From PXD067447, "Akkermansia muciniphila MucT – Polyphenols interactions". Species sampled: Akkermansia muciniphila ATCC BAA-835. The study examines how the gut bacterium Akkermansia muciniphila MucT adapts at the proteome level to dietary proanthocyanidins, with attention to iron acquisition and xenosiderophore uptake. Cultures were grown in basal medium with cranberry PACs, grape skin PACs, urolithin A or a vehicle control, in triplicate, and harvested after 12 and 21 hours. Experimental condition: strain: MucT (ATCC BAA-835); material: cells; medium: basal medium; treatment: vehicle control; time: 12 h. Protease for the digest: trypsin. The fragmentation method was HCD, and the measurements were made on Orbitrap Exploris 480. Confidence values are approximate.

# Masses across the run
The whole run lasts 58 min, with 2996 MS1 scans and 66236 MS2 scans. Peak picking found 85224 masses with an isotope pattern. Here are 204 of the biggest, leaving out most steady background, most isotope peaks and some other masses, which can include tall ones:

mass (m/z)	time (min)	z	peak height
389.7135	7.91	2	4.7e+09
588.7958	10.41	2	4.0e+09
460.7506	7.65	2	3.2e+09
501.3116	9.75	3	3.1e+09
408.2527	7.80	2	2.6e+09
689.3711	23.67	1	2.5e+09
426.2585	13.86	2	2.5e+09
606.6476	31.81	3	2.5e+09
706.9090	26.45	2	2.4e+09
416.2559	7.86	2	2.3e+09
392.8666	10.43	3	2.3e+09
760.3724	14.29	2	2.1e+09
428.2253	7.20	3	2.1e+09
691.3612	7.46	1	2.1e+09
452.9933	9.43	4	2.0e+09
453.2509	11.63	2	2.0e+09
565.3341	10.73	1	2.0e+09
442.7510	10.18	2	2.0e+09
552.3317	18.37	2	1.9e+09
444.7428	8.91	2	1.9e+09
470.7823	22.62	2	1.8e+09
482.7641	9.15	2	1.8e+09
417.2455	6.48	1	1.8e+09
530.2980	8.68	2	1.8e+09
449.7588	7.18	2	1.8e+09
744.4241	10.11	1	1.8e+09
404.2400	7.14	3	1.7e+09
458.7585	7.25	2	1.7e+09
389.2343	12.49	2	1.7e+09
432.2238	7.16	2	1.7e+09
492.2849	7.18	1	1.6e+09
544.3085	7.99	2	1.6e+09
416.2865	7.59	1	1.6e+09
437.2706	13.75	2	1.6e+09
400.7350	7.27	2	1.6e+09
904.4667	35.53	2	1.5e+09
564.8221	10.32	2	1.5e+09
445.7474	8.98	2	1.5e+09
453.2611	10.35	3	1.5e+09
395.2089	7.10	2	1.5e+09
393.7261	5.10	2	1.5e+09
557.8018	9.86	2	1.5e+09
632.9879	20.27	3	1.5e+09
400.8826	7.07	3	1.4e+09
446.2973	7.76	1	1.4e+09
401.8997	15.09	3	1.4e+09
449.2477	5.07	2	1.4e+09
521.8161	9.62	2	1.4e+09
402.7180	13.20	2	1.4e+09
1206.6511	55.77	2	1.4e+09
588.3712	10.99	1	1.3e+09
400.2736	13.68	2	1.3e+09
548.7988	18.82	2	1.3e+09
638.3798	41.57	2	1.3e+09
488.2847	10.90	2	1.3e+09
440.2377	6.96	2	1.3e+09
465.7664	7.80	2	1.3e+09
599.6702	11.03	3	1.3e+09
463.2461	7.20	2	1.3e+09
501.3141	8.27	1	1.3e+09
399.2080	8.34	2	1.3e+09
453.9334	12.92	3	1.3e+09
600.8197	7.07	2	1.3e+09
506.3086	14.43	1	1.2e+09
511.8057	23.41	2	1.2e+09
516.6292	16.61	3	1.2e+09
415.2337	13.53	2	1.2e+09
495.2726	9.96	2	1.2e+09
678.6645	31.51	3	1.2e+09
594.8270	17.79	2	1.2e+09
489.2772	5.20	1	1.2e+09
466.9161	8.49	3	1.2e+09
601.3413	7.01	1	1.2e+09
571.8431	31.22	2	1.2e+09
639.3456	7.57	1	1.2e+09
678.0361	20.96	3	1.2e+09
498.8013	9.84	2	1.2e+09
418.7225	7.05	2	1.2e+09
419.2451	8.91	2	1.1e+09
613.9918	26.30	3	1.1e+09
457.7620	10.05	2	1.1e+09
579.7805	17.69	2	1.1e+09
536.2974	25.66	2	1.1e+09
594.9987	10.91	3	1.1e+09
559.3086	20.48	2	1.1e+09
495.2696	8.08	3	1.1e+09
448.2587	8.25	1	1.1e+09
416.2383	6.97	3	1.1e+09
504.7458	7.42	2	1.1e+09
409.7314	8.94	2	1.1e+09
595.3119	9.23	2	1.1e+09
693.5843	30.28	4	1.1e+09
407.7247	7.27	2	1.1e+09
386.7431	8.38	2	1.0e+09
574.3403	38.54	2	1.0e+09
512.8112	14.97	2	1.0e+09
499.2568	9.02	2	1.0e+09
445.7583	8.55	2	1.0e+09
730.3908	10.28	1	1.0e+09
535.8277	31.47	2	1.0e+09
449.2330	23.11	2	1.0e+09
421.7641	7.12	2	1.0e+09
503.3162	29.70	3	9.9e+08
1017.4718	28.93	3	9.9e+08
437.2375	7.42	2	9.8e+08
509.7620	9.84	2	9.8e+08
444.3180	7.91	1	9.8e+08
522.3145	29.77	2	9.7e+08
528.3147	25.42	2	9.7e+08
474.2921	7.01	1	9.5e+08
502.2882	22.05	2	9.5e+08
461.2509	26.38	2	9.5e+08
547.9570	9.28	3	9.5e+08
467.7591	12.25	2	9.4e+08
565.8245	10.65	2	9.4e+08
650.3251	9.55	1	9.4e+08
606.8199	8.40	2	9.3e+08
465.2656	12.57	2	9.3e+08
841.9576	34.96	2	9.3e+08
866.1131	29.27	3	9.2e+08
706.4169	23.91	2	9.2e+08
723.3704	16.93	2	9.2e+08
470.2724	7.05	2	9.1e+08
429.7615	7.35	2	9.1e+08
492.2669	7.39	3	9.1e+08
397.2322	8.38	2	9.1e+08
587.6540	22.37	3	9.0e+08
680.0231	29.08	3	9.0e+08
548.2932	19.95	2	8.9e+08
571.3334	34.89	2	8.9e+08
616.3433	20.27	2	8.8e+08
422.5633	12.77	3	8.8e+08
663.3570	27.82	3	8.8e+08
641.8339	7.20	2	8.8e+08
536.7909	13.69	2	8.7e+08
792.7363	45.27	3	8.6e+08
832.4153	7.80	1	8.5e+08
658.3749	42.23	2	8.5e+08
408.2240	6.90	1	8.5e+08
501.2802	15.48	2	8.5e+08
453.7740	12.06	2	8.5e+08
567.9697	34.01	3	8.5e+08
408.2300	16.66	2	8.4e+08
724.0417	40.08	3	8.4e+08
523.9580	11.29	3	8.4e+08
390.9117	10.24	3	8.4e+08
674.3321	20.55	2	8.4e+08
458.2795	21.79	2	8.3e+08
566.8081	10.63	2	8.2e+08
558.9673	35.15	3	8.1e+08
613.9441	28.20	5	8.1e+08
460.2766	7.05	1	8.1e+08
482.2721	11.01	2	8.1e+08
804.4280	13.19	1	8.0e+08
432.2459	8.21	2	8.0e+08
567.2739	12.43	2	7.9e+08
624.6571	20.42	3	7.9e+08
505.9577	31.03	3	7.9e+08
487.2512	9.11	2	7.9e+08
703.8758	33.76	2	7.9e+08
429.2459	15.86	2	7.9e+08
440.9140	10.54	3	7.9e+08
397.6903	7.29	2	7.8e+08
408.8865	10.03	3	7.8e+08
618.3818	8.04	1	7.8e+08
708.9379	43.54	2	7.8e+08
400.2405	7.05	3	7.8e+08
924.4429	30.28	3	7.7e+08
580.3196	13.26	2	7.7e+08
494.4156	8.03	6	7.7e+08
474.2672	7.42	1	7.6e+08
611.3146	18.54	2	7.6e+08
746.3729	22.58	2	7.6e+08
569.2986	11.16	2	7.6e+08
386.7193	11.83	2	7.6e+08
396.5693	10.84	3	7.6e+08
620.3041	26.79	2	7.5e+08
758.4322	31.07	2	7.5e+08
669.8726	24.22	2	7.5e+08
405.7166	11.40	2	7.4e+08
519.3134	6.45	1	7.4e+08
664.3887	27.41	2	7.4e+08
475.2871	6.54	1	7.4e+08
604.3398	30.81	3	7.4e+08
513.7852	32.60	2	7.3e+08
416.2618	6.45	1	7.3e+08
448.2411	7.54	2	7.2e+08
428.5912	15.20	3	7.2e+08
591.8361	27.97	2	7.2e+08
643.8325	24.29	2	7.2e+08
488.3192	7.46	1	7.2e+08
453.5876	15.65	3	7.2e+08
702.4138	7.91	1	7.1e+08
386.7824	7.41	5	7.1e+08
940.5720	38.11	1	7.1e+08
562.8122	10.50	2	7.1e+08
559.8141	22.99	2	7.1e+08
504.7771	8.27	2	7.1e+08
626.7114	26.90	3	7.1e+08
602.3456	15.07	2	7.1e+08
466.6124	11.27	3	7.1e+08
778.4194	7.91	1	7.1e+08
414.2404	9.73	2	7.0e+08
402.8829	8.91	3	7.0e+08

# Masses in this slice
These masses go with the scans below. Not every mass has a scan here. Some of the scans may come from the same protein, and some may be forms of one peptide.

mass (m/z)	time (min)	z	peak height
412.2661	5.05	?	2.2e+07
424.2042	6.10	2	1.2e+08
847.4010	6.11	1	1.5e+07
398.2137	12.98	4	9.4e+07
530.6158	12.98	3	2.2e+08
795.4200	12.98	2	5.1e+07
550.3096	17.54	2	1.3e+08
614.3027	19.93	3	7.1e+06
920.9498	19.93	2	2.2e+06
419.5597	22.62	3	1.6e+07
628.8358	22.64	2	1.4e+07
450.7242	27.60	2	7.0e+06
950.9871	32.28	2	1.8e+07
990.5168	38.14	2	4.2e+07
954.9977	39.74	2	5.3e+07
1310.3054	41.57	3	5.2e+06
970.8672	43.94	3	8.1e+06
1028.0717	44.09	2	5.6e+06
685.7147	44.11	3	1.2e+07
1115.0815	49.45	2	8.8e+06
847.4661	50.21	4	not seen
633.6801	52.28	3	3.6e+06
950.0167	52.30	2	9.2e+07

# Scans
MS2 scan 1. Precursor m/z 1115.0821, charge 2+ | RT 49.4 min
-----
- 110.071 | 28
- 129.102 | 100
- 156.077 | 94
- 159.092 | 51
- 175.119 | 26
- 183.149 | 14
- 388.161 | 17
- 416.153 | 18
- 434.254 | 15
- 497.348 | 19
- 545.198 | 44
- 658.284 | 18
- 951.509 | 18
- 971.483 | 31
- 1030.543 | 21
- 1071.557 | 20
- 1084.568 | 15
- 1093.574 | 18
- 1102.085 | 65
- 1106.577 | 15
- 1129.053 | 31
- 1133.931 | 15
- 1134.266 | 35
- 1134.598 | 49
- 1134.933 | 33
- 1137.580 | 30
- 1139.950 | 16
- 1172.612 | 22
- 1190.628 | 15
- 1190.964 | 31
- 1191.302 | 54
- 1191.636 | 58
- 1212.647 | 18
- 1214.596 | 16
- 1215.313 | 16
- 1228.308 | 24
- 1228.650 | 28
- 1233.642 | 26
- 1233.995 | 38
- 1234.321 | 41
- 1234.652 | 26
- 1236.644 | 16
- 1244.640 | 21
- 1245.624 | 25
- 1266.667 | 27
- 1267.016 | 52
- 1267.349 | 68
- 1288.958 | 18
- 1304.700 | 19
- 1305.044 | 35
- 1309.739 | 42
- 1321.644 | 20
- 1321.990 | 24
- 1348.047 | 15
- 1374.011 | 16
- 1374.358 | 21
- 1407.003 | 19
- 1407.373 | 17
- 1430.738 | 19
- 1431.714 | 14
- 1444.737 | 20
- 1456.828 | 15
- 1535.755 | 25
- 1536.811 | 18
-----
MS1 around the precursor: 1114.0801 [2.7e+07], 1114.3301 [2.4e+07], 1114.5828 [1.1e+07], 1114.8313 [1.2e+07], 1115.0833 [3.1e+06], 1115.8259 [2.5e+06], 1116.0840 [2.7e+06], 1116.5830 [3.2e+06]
Interpretation: TDIISLGVGEPDFVTPWNIR
Match confidence: 0.60
Other possibilities: WLANGAQPSETVNSMIRKAR (confidence 0.10)
Different peptides fit this precursor.
Protein: Aminotransferase (Amuc_1771, B2UMN3), if the peptide is right
Fragment matches for the leading candidate: {"175.119": "y1", "1244.640": "y10", "1106.577": "parent-NH3^2+", "159.092": "imm. W"}

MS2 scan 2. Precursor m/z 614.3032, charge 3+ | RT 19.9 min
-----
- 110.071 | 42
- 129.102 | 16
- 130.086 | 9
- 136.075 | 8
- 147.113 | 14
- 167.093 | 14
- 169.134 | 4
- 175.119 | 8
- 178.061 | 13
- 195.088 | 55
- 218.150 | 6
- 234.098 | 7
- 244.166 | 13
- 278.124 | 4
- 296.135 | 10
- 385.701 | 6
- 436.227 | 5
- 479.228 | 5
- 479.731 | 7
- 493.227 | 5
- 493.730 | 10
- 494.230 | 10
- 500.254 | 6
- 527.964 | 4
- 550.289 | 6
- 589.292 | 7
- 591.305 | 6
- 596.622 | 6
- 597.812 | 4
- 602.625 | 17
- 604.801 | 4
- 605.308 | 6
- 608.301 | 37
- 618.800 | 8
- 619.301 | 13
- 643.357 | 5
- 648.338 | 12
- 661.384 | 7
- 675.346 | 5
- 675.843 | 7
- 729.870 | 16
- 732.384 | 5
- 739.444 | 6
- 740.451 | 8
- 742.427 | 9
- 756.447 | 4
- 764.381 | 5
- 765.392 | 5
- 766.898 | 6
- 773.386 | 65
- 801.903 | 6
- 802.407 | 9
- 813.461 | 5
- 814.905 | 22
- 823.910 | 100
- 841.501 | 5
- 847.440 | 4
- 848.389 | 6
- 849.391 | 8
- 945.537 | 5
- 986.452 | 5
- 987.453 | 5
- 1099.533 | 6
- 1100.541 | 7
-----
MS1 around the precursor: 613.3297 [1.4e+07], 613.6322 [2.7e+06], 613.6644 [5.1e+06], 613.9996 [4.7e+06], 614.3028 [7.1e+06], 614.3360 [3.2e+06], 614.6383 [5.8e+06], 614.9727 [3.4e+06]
Interpretation: GHTSYTSNYGLESLRR
Match confidence: 0.90
Protein: Aminotransferase (Amuc_1771, B2UMN3)
Fragment matches: {"175.119": "y1", "597.812": "y10^2+", "648.338": "y11^2+", "729.870": "y12^2+", "773.386": "y13^2+", "823.910": "y14^2+", "195.088": "b2", "296.135": "b3", "643.357": "y5-NH3", "813.461": "y7-NH3", "764.381": "y13-H2O^2+", "814.905": "y14-H2O^2+", "278.124": "b3-H2O", "167.093": "a2", "608.301": "parent-H2O^3+", "110.071": "imm. H", "136.075": "imm. Y"}

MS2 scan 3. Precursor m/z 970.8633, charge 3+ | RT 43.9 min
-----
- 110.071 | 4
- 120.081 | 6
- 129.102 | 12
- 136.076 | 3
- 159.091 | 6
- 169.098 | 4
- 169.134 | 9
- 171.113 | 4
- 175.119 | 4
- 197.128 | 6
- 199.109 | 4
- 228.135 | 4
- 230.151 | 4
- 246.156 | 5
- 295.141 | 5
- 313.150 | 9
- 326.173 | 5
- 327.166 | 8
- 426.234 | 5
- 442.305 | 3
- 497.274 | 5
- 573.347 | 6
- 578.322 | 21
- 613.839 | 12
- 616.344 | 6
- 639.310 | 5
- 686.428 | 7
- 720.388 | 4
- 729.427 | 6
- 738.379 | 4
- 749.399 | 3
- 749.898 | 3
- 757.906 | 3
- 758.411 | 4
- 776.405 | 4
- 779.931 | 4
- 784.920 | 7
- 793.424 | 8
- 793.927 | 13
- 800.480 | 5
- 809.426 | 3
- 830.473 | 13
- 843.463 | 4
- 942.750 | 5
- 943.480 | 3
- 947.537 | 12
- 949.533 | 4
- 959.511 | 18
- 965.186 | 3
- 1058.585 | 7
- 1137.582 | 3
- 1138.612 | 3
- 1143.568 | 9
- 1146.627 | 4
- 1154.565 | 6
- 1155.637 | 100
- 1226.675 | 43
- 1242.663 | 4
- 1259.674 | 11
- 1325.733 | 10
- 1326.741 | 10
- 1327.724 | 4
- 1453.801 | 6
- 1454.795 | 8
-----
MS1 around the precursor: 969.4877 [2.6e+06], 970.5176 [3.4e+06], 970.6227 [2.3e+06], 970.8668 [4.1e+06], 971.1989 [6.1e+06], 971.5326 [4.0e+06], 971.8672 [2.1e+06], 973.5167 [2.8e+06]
Interpretation: TKVLMLNFPTNPTGAVAPVETLQEIAR
Match confidence: 0.99
Protein: Aminotransferase (Amuc_1771, B2UMN3)
Fragment matches: {"175.119": "y1", "246.156": "y2", "616.344": "y5", "729.427": "y6", "830.473": "y7", "959.511": "y8", "1058.585": "y9", "1155.637": "y10", "578.322": "y10^2+", "1226.675": "y11", "613.839": "y11^2+", "1325.733": "y12", "1453.801": "y14", "230.151": "b2", "442.305": "b4", "573.347": "b5", "686.428": "b6", "800.480": "b7", "947.537": "b8", "1259.674": "b11", "757.906": "b14^2+", "793.424": "b15^2+", "1138.612": "y10-NH3", "1242.663": "b11-NH3", "720.388": "b13-H2O^2+", "749.399": "b14-NH3^2+", "784.920": "b15-NH3^2+", "965.186": "parent-NH3^3+", "169.098": "int. AP", "169.134": "int. PV-CO", "171.113": "int. AV", "197.128": "int. PV", "199.109": "int. PT", "228.135": "int. LN", "295.141": "int. PTN-H2O", "313.150": "int. PTN", "326.173": "int. PVE", "327.166": "int. PTGA", "426.234": "int. PTGAV", "497.274": "int. PTGAVA", "120.081": "imm. F", "749.898": "b14-NH3^2+ isotope", "758.411": "b14^2+ isotope", "793.927": "b15^2+ isotope", "1326.741": "y12 isotope", "1454.795": "y14 isotope"}

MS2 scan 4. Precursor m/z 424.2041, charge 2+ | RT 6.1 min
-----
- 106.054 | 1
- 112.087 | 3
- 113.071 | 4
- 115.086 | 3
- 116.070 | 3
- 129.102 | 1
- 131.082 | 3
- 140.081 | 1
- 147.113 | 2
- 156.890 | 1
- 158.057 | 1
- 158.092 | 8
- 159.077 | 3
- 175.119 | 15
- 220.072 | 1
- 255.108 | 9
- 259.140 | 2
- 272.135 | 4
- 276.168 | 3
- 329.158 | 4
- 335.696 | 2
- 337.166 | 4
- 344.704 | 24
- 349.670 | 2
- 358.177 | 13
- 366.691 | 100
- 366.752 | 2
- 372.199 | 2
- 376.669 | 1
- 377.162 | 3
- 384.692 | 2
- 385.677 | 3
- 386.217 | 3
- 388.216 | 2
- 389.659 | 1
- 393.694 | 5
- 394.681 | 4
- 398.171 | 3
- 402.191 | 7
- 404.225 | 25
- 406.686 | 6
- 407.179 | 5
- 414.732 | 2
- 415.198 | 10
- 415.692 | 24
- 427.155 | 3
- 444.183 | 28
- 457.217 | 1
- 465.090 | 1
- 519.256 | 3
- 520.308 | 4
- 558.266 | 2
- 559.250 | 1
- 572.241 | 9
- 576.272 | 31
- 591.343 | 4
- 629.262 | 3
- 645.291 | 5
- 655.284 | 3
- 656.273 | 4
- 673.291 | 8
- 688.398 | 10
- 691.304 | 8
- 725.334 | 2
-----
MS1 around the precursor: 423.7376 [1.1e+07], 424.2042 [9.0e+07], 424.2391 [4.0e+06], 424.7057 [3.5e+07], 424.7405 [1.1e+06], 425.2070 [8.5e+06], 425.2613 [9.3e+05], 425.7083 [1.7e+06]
Interpretation: DRGDQTR
Match confidence: 0.99
Protein: Translation initiation factor IF-3 (infC, B2UMJ5)
Fragment matches: {"175.119": "y1", "276.168": "y2", "404.225": "y3", "519.256": "y4", "576.272": "y5", "366.691": "y6^2+", "272.135": "b2", "329.158": "b3", "444.183": "b4", "572.241": "b5", "673.291": "b6", "158.092": "y1-NH3", "259.140": "y2-NH3", "386.217": "y3-H2O", "558.266": "y5-H2O", "559.250": "y5-NH3", "358.177": "y6-NH3^2+", "255.108": "b2-NH3", "427.155": "b4-NH3", "655.284": "b6-H2O", "645.291": "a6", "415.198": "parent-H2O^2+", "415.692": "parent-NH3^2+", "457.217": "int. RGDQ", "112.087": "imm. R-NH3"}

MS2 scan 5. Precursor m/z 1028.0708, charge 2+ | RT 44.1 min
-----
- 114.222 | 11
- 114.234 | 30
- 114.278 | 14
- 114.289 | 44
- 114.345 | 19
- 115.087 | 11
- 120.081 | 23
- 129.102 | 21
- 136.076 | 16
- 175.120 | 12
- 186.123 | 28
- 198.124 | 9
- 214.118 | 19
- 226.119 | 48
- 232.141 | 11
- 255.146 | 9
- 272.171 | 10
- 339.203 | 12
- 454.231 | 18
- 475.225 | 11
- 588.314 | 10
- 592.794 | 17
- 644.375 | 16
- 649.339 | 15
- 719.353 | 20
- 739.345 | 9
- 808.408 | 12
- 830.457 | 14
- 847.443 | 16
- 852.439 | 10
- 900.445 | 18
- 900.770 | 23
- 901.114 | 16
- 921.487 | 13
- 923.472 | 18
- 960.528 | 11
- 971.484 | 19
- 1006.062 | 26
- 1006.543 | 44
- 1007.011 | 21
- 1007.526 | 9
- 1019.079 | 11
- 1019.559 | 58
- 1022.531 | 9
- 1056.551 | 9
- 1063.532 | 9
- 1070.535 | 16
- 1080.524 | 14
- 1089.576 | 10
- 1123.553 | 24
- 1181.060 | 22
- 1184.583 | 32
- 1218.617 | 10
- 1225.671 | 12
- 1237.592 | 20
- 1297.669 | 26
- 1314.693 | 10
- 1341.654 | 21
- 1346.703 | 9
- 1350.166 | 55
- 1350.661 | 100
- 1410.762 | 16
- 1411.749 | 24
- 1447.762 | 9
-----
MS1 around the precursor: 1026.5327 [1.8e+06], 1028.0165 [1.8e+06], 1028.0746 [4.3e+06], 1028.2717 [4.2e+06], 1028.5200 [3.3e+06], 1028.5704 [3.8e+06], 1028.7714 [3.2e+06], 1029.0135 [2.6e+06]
Interpretation: RDLFALNPELLEASITPR
Match confidence: 0.90
Protein: Aminotransferase (Amuc_1771, B2UMN3)
Fragment matches: {"175.120": "y1", "272.171": "y2", "644.375": "y6", "1225.671": "y11", "830.457": "b7", "1056.551": "b9", "1411.749": "b12", "255.146": "y2-NH3", "1019.079": "parent-H2O^2+", "1019.559": "parent-NH3^2+", "120.081": "imm. F"}
Probably mixed in: NVYPHQIAFNLLPQIDSFTENGYTKEELKMLNEGR, charge 4, m/z 1028.02; its peaks: b2 214.118, y2 232.141, y4 475.225, y5 588.314, y6 719.353, y7 847.443, b7 852.439, b8 923.472, y8 960.528, y9 1089.576, b10 1184.583, y10 1218.617, b11 1297.669, b12 1410.762, y12 1447.762

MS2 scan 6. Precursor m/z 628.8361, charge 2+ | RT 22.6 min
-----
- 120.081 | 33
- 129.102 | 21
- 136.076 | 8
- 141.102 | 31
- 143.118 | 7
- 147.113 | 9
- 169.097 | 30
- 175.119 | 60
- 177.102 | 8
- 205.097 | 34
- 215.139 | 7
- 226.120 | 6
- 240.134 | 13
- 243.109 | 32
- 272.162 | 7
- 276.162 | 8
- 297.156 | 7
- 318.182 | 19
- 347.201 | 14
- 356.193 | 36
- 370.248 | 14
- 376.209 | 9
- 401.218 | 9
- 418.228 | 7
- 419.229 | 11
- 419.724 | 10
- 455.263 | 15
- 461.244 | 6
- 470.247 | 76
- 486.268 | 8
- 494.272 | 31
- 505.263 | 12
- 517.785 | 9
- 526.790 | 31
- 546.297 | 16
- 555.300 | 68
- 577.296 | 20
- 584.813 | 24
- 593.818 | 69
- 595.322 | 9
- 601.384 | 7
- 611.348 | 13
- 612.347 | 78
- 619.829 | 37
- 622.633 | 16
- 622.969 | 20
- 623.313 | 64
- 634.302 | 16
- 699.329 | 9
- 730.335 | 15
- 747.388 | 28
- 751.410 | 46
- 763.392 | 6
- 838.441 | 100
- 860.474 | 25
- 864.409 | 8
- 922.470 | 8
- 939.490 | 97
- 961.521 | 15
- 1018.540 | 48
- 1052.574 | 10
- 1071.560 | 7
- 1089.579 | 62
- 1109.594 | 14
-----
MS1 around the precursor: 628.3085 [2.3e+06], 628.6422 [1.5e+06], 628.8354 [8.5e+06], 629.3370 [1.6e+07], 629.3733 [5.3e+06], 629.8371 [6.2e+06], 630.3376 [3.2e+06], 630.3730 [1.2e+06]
Interpretation: FGLTSKEFATR
Match confidence: 0.99
Protein: Aminotransferase (Amuc_1771, B2UMN3)
Fragment matches: {"175.119": "y1", "347.201": "y3", "494.272": "y4", "623.313": "y5", "751.410": "y6", "376.209": "y6^2+", "838.441": "y7", "419.724": "y7^2+", "939.490": "y8", "470.247": "y8^2+", "1052.574": "y9", "526.790": "y9^2+", "1109.594": "y10", "555.300": "y10^2+", "205.097": "b2", "318.182": "b3", "419.229": "b4", "763.392": "b7", "922.470": "y8-NH3", "461.244": "y8-H2O^2+", "517.785": "y9-H2O^2+", "546.297": "y10-H2O^2+", "401.218": "b4-H2O", "177.102": "a2", "619.829": "parent-H2O^2+", "215.139": "int. LT", "272.162": "int. GLT", "120.081": "imm. F"}
Probably mixed in: APAGTLLESAAEK, charge 2, m/z 629.34; its peaks: y1 147.113, b2 169.097, b3 240.134, b4 297.156, y4 418.228, y5 505.263, y6 634.302, y7 747.388, y8 860.474, y9 961.521, y10 1018.540, y11 1089.579

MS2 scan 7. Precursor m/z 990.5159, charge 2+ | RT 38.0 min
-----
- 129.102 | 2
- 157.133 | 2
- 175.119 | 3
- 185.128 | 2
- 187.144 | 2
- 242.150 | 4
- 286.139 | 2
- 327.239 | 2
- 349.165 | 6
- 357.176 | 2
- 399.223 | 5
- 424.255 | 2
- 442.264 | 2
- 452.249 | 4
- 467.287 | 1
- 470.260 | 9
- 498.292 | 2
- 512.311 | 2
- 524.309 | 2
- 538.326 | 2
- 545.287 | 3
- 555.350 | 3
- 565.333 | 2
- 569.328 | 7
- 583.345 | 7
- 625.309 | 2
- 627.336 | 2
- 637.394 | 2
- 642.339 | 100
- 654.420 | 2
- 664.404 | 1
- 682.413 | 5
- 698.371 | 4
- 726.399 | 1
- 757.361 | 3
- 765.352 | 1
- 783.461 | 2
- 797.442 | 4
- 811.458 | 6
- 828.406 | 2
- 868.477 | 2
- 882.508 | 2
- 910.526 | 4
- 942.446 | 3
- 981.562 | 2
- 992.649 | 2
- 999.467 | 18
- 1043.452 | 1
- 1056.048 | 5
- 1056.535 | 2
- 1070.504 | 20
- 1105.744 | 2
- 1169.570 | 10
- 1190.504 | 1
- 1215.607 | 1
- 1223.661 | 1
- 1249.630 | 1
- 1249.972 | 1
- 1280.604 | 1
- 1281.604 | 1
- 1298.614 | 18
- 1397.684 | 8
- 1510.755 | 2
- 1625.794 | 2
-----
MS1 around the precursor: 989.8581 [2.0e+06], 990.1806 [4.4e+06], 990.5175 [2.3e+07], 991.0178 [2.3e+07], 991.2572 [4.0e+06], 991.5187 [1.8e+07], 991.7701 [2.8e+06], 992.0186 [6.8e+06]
Interpretation: ALGLDLVEVAGNADPPVC[+71.0371]R
Match confidence: 0.90
Protein: Translation initiation factor IF-3 (infC, B2UMJ5)
Fragment matches: {"175.119": "y1", "349.165": "y2", "545.287": "y4", "642.339": "y5", "757.361": "y6", "828.406": "y7", "942.446": "y8", "999.467": "y9", "1070.504": "y10", "1169.570": "y11", "1298.614": "y12", "1397.684": "y13", "1510.755": "y14", "1625.794": "y15", "185.128": "b2", "242.150": "b3", "470.260": "b5", "583.345": "b6", "682.413": "b7", "811.458": "b8", "910.526": "b9", "981.562": "b10", "1223.661": "b13", "625.309": "y5-NH3", "1280.604": "y12-H2O", "452.249": "b5-H2O", "565.333": "b6-H2O", "664.404": "b7-H2O", "157.133": "a2", "442.264": "a5", "555.350": "a6", "654.420": "a7", "783.461": "a8", "286.139": "int. GLD", "357.176": "int. EVAG", "399.223": "int. LGLD", "1281.604": "y12-H2O isotope"}

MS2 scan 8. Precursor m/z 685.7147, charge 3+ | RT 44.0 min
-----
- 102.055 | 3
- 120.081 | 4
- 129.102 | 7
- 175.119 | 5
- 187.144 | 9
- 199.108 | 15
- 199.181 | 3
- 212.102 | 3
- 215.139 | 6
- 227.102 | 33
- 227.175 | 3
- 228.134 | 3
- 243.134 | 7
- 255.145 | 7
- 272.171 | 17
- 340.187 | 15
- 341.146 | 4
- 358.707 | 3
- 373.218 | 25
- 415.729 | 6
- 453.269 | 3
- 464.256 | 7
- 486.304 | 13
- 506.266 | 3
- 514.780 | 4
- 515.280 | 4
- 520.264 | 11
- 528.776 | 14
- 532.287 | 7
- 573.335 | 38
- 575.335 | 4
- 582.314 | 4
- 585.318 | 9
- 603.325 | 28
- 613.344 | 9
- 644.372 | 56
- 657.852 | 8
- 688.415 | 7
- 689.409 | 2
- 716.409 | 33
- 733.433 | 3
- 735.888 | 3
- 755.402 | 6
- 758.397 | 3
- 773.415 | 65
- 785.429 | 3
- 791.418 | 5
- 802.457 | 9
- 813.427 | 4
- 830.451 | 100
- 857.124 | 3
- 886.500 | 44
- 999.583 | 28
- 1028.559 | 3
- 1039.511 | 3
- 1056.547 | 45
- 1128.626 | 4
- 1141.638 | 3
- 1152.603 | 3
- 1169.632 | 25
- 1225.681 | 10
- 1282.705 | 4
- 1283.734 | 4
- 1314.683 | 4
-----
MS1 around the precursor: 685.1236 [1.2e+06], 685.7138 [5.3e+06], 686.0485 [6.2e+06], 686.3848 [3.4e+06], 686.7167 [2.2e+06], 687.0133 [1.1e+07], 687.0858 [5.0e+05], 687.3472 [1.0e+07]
Same neutral mass as scan 5, at another charge and at about the same time. Shared peaks include that scan's b7, b9, y1, y2, y6 and y11.
Interpretation: RDLFALNPELLEASITPR
Match confidence: 0.99
Protein: Aminotransferase (Amuc_1771, B2UMN3)
Fragment matches: {"175.119": "y1", "272.171": "y2", "373.218": "y3", "486.304": "y4", "573.335": "y5", "644.372": "y6", "773.415": "y7", "886.500": "y8", "999.583": "y9", "1128.626": "y10", "1225.681": "y11", "613.344": "y11^2+", "532.287": "b4", "603.325": "b5", "716.409": "b6", "358.707": "b6^2+", "830.451": "b7", "415.729": "b7^2+", "464.256": "b8^2+", "1056.547": "b9", "528.776": "b9^2+", "1169.632": "b10", "585.318": "b10^2+", "1282.705": "b11", "255.145": "y2-NH3", "755.402": "y7-H2O", "813.427": "b7-NH3", "1039.511": "b9-NH3", "520.264": "b9-NH3^2+", "1152.603": "b10-NH3", "688.415": "a6", "802.457": "a7", "1028.559": "a9", "1141.638": "a10", "187.144": "int. IT-CO", "199.108": "int. TP", "199.181": "int. LL-CO", "212.102": "int. NP", "215.139": "int. IT", "227.102": "int. PE", "227.175": "int. LL", "228.134": "int. LN", "243.134": "int. EL", "340.187": "int. PEL", "341.146": "int. NPE", "453.269": "int. PELL", "582.314": "int. PELLE", "102.055": "imm. E", "120.081": "imm. F"}

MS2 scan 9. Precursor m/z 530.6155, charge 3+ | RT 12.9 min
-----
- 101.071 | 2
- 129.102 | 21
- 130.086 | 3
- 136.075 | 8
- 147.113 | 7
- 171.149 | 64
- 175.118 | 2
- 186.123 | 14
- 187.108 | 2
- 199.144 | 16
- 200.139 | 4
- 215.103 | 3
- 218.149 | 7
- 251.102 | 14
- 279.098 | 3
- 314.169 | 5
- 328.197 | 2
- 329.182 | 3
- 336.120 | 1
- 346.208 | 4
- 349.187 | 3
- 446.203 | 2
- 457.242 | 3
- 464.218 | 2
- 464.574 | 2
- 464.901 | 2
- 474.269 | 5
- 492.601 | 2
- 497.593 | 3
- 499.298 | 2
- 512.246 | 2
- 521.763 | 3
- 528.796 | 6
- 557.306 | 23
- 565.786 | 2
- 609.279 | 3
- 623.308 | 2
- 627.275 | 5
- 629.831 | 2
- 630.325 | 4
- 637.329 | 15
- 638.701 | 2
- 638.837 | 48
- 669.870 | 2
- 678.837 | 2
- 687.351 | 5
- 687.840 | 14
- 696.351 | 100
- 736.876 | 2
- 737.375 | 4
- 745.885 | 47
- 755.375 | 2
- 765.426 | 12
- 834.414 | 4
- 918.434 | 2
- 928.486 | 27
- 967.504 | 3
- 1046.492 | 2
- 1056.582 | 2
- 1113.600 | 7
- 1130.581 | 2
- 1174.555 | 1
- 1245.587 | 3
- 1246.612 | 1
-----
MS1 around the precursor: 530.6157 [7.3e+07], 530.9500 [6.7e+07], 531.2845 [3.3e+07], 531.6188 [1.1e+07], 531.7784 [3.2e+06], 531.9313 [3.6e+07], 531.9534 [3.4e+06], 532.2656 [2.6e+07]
Interpretation: VVDYGKYKYQQAK
Match confidence: 0.99
Protein: Translation initiation factor IF-3 (infC, B2UMJ5)
Fragment matches: {"147.113": "y1", "218.149": "y2", "346.208": "y3", "474.269": "y4", "637.329": "y5", "765.426": "y6", "928.486": "y7", "1056.582": "y8", "528.796": "y8^2+", "1113.600": "y9", "557.306": "y9^2+", "638.837": "y10^2+", "696.351": "y11^2+", "745.885": "y12^2+", "497.593": "y12^3+", "199.144": "b2", "314.169": "b3", "129.102": "y1-H2O", "130.086": "y1-NH3", "200.139": "y2-H2O", "328.197": "y3-H2O", "329.182": "y3-NH3", "457.242": "y4-NH3", "630.325": "y10-NH3^2+", "687.351": "y11-H2O^2+", "687.840": "y11-NH3^2+", "736.876": "y12-H2O^2+", "737.375": "y12-NH3^2+", "171.149": "a2", "186.123": "int. GK", "187.108": "int. VD-CO", "215.103": "int. VD", "251.102": "int. DY-CO", "279.098": "int. DY", "336.120": "int. DYG", "349.187": "int. YGK", "101.071": "imm. Q", "136.075": "imm. Y"}

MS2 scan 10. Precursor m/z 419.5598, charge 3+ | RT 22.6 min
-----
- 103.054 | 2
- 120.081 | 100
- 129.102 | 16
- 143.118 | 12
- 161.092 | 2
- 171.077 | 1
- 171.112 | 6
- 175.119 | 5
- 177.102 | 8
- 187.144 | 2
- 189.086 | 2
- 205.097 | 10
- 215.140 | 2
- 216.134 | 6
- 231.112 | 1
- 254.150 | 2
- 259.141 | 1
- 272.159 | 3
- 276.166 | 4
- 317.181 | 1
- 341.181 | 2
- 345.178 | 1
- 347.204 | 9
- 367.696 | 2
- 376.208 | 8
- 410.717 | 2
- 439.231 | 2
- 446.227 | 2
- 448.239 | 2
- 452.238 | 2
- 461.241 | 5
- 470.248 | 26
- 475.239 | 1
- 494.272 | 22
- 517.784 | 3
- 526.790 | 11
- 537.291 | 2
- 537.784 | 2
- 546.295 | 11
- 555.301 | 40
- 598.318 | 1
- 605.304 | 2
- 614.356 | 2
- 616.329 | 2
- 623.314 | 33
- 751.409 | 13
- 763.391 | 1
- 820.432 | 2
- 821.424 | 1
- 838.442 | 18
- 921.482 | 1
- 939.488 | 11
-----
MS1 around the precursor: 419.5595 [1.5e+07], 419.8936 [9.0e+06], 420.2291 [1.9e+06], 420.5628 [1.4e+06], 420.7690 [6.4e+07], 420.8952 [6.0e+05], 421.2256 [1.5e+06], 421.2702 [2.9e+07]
The same neutral mass as scan 6, at another charge and at about the same time. Recurring here: scan 6's y5, y6, y6^2+, y7, y8, y8^2+, y9^2+ and y10^2+.
Interpretation: FGLTSKEFATR
Match confidence: 0.99
Protein: Aminotransferase (Amuc_1771, B2UMN3)
Fragment matches: {"175.119": "y1", "276.166": "y2", "347.204": "y3", "494.272": "y4", "623.314": "y5", "751.409": "y6", "376.208": "y6^2+", "838.442": "y7", "939.488": "y8", "470.248": "y8^2+", "526.790": "y9^2+", "555.301": "y10^2+", "205.097": "b2", "763.391": "b7", "259.141": "y2-NH3", "605.304": "y5-H2O", "367.696": "y6-NH3^2+", "820.432": "y7-H2O", "410.717": "y7-H2O^2+", "921.482": "y8-H2O", "461.241": "y8-H2O^2+", "517.784": "y9-H2O^2+", "546.295": "y10-H2O^2+", "177.102": "a2", "143.118": "int. GL-CO", "161.092": "int. TS-CO", "171.077": "int. TS-H2O", "171.112": "int. GL", "187.144": "int. LT-CO", "189.086": "int. TS", "215.140": "int. LT", "216.134": "int. SK", "254.150": "int. GLT-H2O", "272.159": "int. GLT", "317.181": "int. TSK", "345.178": "int. SKE", "446.227": "int. TSKE", "120.081": "imm. F"}

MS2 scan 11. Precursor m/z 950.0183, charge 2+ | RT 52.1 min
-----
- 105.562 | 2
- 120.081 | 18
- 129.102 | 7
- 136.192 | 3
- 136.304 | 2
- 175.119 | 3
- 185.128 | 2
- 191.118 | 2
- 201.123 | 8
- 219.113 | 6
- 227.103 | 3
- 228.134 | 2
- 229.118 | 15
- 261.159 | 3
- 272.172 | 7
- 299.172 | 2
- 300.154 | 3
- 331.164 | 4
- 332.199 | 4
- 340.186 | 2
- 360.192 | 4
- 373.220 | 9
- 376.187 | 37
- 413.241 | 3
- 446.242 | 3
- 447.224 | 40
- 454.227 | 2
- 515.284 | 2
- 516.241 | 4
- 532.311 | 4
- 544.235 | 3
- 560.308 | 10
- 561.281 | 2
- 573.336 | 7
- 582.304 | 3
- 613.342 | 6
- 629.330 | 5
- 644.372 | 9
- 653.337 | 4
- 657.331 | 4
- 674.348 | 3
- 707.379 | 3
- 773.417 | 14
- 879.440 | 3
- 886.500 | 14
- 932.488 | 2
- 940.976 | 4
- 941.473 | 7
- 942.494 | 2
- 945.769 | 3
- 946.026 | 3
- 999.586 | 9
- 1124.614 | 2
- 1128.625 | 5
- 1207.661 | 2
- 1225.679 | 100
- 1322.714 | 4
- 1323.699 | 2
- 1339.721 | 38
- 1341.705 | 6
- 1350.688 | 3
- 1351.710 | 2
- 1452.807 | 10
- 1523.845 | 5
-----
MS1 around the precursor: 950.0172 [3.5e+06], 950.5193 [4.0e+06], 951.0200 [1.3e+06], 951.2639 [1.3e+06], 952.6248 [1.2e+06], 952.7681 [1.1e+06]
Relative to scan 8, the neutral mass is about 156.10 Da lighter. Recurring here: scan 8's y5, y6, y7, y8, y9, y10, y11 and y11^2+. Shifted by that mass: that scan's b4 to 376.187 (b3 here), b5 to 447.224 (b4 here), b6 to 560.308 (b5 here), b7 to 674.348 (b6 here).
Interpretation: DLFALNPELLEASITPR
Match confidence: 0.99
Protein: Aminotransferase (Amuc_1771, B2UMN3)
Fragment matches: {"175.119": "y1", "272.172": "y2", "373.220": "y3", "573.336": "y5", "644.372": "y6", "773.417": "y7", "886.500": "y8", "999.586": "y9", "1128.625": "y10", "1225.679": "y11", "613.342": "y11^2+", "1339.721": "y12", "1452.807": "y13", "1523.845": "y14", "229.118": "b2", "376.187": "b3", "447.224": "b4", "560.308": "b5", "674.348": "b6", "1207.661": "y11-H2O", "657.331": "b6-NH3", "201.123": "a2", "532.311": "a5", "185.128": "int. AL", "191.118": "int. FA-CO", "219.113": "int. FA", "227.103": "int. PE", "228.134": "int. LN", "261.159": "int. LF", "299.172": "int. ALN", "332.199": "int. LFA", "340.186": "int. PEL", "446.242": "int. FALN", "454.227": "int. LNPE", "120.081": "imm. F"}

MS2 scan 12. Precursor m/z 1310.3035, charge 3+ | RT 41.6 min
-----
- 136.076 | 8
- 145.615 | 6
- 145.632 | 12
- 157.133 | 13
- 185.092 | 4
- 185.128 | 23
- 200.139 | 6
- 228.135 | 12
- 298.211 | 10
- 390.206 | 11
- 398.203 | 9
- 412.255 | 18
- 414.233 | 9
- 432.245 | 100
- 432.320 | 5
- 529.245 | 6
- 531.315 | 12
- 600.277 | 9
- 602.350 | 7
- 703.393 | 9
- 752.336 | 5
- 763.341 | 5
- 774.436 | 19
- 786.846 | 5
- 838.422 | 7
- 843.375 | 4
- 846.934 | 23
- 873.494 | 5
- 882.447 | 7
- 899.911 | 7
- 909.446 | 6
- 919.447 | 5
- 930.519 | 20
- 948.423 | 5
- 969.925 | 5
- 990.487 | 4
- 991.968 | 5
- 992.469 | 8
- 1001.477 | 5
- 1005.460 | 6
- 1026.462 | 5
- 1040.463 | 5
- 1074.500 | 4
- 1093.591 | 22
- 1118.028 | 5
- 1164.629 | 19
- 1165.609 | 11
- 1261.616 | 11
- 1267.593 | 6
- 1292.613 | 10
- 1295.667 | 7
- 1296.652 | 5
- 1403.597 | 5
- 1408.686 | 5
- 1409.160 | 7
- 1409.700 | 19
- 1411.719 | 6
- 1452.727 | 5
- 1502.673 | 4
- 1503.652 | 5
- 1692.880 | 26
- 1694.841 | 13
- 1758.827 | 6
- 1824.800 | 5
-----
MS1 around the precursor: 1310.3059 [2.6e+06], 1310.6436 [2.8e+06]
Interpretation: AVLNP[+15.9949]GDEVLYHEPCYVSYAPSVNMAYGVATAVPTSK
Match confidence: 0.75
Other possibilities: AVLNPGDEVLYH[+15.9949]EPCYVSYAPSVNMAYGVATAVPTSK (confidence 0.10)
Same sequence; the site is what is uncertain.
Protein: a variant or close relative of Aminotransferase (Amuc_1771, B2UMN3)
Fragment matches for the leading candidate: {"432.245": "y4", "531.315": "y5", "602.350": "y6", "703.393": "y7", "774.436": "y8", "873.494": "y9", "930.519": "y10", "1093.591": "y11", "1164.629": "y12", "1295.667": "y13", "1409.700": "y14", "1692.880": "y17", "846.934": "y17^2+", "882.447": "y18^2+", "414.233": "y4-H2O", "838.422": "y17-NH3^2+", "899.911": "b16-H2O^2+", "1074.500": "b19-H2O^2+", "185.092": "int. PS", "200.139": "int. LN-CO", "228.135": "int. LN", "398.203": "int. LNP[+15.9949]G", "529.245": "int. PSVNM", "600.277": "int. PSVNMA", "136.076": "imm. Y"}

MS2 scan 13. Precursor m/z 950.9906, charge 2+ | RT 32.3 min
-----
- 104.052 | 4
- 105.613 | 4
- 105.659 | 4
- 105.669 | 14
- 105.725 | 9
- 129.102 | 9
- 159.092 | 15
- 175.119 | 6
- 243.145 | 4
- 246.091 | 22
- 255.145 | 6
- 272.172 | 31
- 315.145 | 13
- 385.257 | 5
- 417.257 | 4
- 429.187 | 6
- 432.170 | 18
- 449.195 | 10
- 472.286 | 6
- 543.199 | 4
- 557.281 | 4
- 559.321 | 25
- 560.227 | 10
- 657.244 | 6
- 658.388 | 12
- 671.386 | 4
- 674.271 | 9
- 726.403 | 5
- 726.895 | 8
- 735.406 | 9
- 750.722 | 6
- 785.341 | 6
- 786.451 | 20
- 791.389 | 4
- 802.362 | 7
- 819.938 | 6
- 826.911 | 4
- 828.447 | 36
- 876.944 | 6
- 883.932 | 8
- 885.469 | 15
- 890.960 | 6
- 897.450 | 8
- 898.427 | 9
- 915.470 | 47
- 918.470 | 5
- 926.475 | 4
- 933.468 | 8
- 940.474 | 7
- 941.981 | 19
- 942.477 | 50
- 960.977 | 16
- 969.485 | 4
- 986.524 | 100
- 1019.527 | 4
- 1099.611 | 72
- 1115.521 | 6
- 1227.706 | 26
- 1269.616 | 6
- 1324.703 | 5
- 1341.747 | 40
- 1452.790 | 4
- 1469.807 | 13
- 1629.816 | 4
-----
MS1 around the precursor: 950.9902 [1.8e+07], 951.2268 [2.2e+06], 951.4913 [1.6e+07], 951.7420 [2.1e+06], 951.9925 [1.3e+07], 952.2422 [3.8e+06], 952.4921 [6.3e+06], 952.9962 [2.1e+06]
Interpretation: MNWQNKIAEQVSSIPR
Match confidence: 0.99
Protein: Aminotransferase (Amuc_1771, B2UMN3)
Fragment matches: {"175.119": "y1", "272.172": "y2", "385.257": "y3", "472.286": "y4", "559.321": "y5", "658.388": "y6", "786.451": "y7", "986.524": "y9", "1099.611": "y10", "1227.706": "y11", "1341.747": "y12", "1469.807": "y13", "735.406": "y13^2+", "828.447": "y14^2+", "885.469": "y15^2+", "246.091": "b2", "432.170": "b3", "560.227": "b4", "674.271": "b5", "802.362": "b6", "1115.521": "b9", "1629.816": "b14", "255.145": "y2-NH3", "1452.790": "y13-NH3", "726.403": "y13-H2O^2+", "726.895": "y13-NH3^2+", "819.938": "y14-NH3^2+", "543.199": "b4-NH3", "657.244": "b5-NH3", "785.341": "b6-NH3", "898.427": "b7-NH3", "941.981": "parent-H2O^2+", "942.477": "parent-NH3^2+", "243.145": "int. NK", "315.145": "int. WQ", "429.187": "int. NWQ", "557.281": "int. WQNK", "104.052": "imm. M", "159.092": "imm. W"}

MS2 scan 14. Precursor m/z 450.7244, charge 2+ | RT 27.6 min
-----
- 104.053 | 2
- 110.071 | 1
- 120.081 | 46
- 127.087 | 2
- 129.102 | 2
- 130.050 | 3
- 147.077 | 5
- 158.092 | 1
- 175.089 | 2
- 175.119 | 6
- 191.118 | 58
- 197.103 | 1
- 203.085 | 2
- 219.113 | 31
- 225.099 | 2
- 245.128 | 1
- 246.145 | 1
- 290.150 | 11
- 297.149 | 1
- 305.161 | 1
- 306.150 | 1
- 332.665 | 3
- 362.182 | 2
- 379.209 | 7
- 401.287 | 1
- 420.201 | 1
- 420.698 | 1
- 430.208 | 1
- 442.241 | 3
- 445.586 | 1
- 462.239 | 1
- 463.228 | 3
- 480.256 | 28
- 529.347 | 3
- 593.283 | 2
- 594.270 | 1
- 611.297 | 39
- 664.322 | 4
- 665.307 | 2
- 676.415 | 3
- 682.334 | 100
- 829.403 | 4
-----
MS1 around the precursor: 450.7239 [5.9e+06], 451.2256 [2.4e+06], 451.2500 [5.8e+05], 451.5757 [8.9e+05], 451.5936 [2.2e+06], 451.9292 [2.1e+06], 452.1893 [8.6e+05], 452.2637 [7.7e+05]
Interpretation: AFAMTGFR
Match confidence: 0.99
Protein: Aminotransferase (Amuc_1771, B2UMN3)
Fragment matches: {"175.119": "y1", "379.209": "y3", "480.256": "y4", "611.297": "y5", "306.150": "y5^2+", "682.334": "y6", "829.403": "y7", "219.113": "b2", "290.150": "b3", "158.092": "y1-NH3", "305.161": "y2-NH3", "362.182": "y3-NH3", "463.228": "y4-NH3", "593.283": "y5-H2O", "594.270": "y5-NH3", "297.149": "y5-H2O^2+", "664.322": "y6-H2O", "665.307": "y6-NH3", "332.665": "y6-H2O^2+", "191.118": "a2", "175.089": "int. AM-CO", "203.085": "int. AM", "104.053": "imm. M", "120.081": "imm. F"}

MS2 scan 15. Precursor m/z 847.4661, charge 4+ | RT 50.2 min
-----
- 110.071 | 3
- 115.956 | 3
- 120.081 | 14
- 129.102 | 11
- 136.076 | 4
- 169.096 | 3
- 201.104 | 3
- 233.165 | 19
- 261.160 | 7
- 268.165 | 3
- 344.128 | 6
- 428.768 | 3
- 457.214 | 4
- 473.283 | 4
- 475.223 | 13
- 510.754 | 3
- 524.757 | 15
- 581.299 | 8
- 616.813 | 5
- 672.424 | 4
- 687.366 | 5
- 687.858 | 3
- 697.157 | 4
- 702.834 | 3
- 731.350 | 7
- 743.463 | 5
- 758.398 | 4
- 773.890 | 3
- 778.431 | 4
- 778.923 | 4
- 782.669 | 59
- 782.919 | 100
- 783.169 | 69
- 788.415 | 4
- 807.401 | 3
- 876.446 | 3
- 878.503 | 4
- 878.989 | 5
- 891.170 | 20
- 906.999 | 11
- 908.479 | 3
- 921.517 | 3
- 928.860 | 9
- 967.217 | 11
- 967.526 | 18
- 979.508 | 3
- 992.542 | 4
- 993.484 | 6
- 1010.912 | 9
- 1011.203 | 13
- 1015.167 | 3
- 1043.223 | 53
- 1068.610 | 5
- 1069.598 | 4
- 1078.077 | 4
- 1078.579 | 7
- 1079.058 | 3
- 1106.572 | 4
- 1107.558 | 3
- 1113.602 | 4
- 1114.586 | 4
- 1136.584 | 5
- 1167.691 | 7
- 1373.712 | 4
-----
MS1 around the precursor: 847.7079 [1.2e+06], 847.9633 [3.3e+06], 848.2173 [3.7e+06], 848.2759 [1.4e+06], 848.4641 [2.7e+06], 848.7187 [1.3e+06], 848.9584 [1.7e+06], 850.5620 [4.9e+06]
Interpretation: no peptide assigned

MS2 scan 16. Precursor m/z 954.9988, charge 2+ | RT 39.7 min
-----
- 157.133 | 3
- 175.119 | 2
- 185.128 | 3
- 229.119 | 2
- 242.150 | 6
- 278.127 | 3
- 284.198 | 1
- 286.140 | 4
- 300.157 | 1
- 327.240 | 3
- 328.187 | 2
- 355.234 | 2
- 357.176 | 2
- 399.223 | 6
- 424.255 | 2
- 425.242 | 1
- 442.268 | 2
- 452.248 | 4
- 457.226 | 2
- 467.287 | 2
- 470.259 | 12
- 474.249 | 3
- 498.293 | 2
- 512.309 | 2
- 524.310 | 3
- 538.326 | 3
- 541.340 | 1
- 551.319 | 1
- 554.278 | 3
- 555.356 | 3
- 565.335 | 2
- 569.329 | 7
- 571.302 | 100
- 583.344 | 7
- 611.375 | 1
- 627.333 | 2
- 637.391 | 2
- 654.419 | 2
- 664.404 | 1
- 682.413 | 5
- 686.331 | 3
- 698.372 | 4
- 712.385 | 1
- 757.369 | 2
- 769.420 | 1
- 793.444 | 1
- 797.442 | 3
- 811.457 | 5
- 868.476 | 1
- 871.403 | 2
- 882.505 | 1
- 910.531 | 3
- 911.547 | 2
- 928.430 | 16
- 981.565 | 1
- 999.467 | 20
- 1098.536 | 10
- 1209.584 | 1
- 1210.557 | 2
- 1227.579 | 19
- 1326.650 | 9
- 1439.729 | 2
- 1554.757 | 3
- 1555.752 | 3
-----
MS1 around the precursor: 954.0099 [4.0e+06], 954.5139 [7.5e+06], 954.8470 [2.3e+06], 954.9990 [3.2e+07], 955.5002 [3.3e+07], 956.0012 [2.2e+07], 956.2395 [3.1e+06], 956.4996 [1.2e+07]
Relative to scan 7, this peptide measures about 71.03 Da lighter. Shared peaks include that scan's b3, b5, b6, b7, b8, b9, b10 and y1. Shifted by that mass: scan 7's y2 to 278.127, y4 to 474.249, y5 to 571.302, y6 to 686.331, y7 to 757.369.
Interpretation: ALGLDLVEVAGNADPPVCR
Match confidence: 0.99
Protein: Translation initiation factor IF-3 (infC, B2UMJ5)
Fragment matches: {"175.119": "y1", "278.127": "y2", "474.249": "y4", "571.302": "y5", "686.331": "y6", "757.369": "y7", "871.403": "y8", "928.430": "y9", "999.467": "y10", "1098.536": "y11", "1227.579": "y12", "1326.650": "y13", "1439.729": "y14", "1554.757": "y15", "185.128": "b2", "242.150": "b3", "355.234": "b4", "470.259": "b5", "583.344": "b6", "682.413": "b7", "811.457": "b8", "910.531": "b9", "981.565": "b10", "457.226": "y4-NH3", "554.278": "y5-NH3", "1210.557": "y12-NH3", "452.248": "b5-H2O", "565.335": "b6-H2O", "664.404": "b7-H2O", "793.444": "b8-H2O", "157.133": "a2", "327.240": "a4", "442.268": "a5", "654.419": "a7", "229.119": "int. LD", "284.198": "int. LGL", "286.140": "int. GLD", "300.157": "int. EVA", "328.187": "int. DLV", "357.176": "int. EVAG", "399.223": "int. LGLD", "1555.752": "y15 isotope"}

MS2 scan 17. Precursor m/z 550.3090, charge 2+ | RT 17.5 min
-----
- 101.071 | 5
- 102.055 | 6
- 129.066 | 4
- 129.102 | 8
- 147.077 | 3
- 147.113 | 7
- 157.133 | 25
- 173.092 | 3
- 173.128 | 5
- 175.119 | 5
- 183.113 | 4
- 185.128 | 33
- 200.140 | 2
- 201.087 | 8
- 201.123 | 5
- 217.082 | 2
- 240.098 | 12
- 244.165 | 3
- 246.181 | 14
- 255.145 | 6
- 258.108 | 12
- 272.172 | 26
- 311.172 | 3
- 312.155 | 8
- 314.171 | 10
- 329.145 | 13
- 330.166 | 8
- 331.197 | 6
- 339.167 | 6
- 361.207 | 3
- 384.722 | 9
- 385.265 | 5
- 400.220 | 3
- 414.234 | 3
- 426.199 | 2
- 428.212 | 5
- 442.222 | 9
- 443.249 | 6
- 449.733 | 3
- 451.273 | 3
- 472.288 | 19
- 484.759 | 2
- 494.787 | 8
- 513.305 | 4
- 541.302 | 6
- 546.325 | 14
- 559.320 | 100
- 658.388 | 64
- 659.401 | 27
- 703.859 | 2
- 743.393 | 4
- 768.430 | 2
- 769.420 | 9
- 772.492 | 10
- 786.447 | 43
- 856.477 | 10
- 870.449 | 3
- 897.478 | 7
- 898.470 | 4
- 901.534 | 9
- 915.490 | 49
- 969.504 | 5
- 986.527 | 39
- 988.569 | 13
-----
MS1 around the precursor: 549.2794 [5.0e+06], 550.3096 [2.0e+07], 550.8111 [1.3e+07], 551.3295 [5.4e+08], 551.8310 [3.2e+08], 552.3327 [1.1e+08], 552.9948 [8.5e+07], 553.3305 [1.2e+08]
Relative to scan 13, the neutral mass is about 801.36 Da lighter. Shared peaks include scan 13's y1, y2, y4, y5, y6, y7 and y9.
Interpretation: IAEQVSSIPR
Match confidence: 0.99
Protein: Aminotransferase (Amuc_1771, B2UMN3)
Fragment matches: {"175.119": "y1", "272.172": "y2", "472.288": "y4", "559.320": "y5", "658.388": "y6", "786.447": "y7", "915.490": "y8", "986.527": "y9", "185.128": "b2", "314.171": "b3", "541.302": "b5", "255.145": "y2-NH3", "768.430": "y7-H2O", "769.420": "y7-NH3", "384.722": "y7-H2O^2+", "897.478": "y8-H2O", "898.470": "y8-NH3", "449.733": "y8-NH3^2+", "969.504": "y9-NH3", "484.759": "y9-H2O^2+", "157.133": "a2", "513.305": "a5", "173.092": "int. AE-CO", "173.128": "int. SI-CO", "183.113": "int. SI-H2O", "201.087": "int. AE", "201.123": "int. SI", "240.098": "int. EQ-H2O", "258.108": "int. EQ", "329.145": "int. AEQ", "428.212": "int. AEQV", "101.071": "imm. Q", "102.055": "imm. E"}

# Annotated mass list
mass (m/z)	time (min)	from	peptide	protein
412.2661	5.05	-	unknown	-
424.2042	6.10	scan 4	DRGDQTR	infC
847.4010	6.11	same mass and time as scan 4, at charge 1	DRGDQTR	infC
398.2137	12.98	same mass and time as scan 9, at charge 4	VVDYGKYKYQQAK	infC
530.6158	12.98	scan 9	VVDYGKYKYQQAK	infC
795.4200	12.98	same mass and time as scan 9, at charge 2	VVDYGKYKYQQAK	infC
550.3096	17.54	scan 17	IAEQVSSIPR	Aminotransferase (B2UMN3)
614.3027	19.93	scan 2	GHTSYTSNYGLESLRR	Aminotransferase (B2UMN3)
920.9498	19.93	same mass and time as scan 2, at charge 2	GHTSYTSNYGLESLRR	Aminotransferase (B2UMN3)
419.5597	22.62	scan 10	FGLTSKEFATR	Aminotransferase (B2UMN3)
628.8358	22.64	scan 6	FGLTSKEFATR	Aminotransferase (B2UMN3)
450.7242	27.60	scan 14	AFAMTGFR	Aminotransferase (B2UMN3)
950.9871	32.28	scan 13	MNWQNKIAEQVSSIPR	Aminotransferase (B2UMN3)
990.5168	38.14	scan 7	ALGLDLVEVAGNADPPVC[+71.0371]R	infC
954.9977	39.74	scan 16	ALGLDLVEVAGNADPPVCR	infC
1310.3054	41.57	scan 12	AVLNP[+15.9949]GDEVLYHEPCYVSYAPSVNMAYGVATAVPTSK (site uncertain)	a variant or close relative of Aminotransferase (B2UMN3)
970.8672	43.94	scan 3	TKVLMLNFPTNPTGAVAPVETLQEIAR	Aminotransferase (B2UMN3)
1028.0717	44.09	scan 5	RDLFALNPELLEASITPR	Aminotransferase (B2UMN3)
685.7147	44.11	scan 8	RDLFALNPELLEASITPR	Aminotransferase (B2UMN3)
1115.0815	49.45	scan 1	TDIISLGVGEPDFVTPWNIR (uncertain)	Aminotransferase (B2UMN3), if the peptide is right
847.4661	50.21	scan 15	unknown	-
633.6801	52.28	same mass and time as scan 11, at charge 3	DLFALNPELLEASITPR	Aminotransferase (B2UMN3)
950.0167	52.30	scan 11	DLFALNPELLEASITPR	Aminotransferase (B2UMN3)

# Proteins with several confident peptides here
- Scans 2, 3, 5, 6, 8, 10, 11, 12, 13, 14 and 17: 9 peptides of Aminotransferase (Amuc_1771, B2UMN3) or of its close relatives. Scan 1 may belong here too.
- Scans 4, 7, 9 and 16: 3 peptides of Translation initiation factor IF-3 (infC, B2UMJ5). These scans cover residues 16-22 and 56-87 of its 212 residues.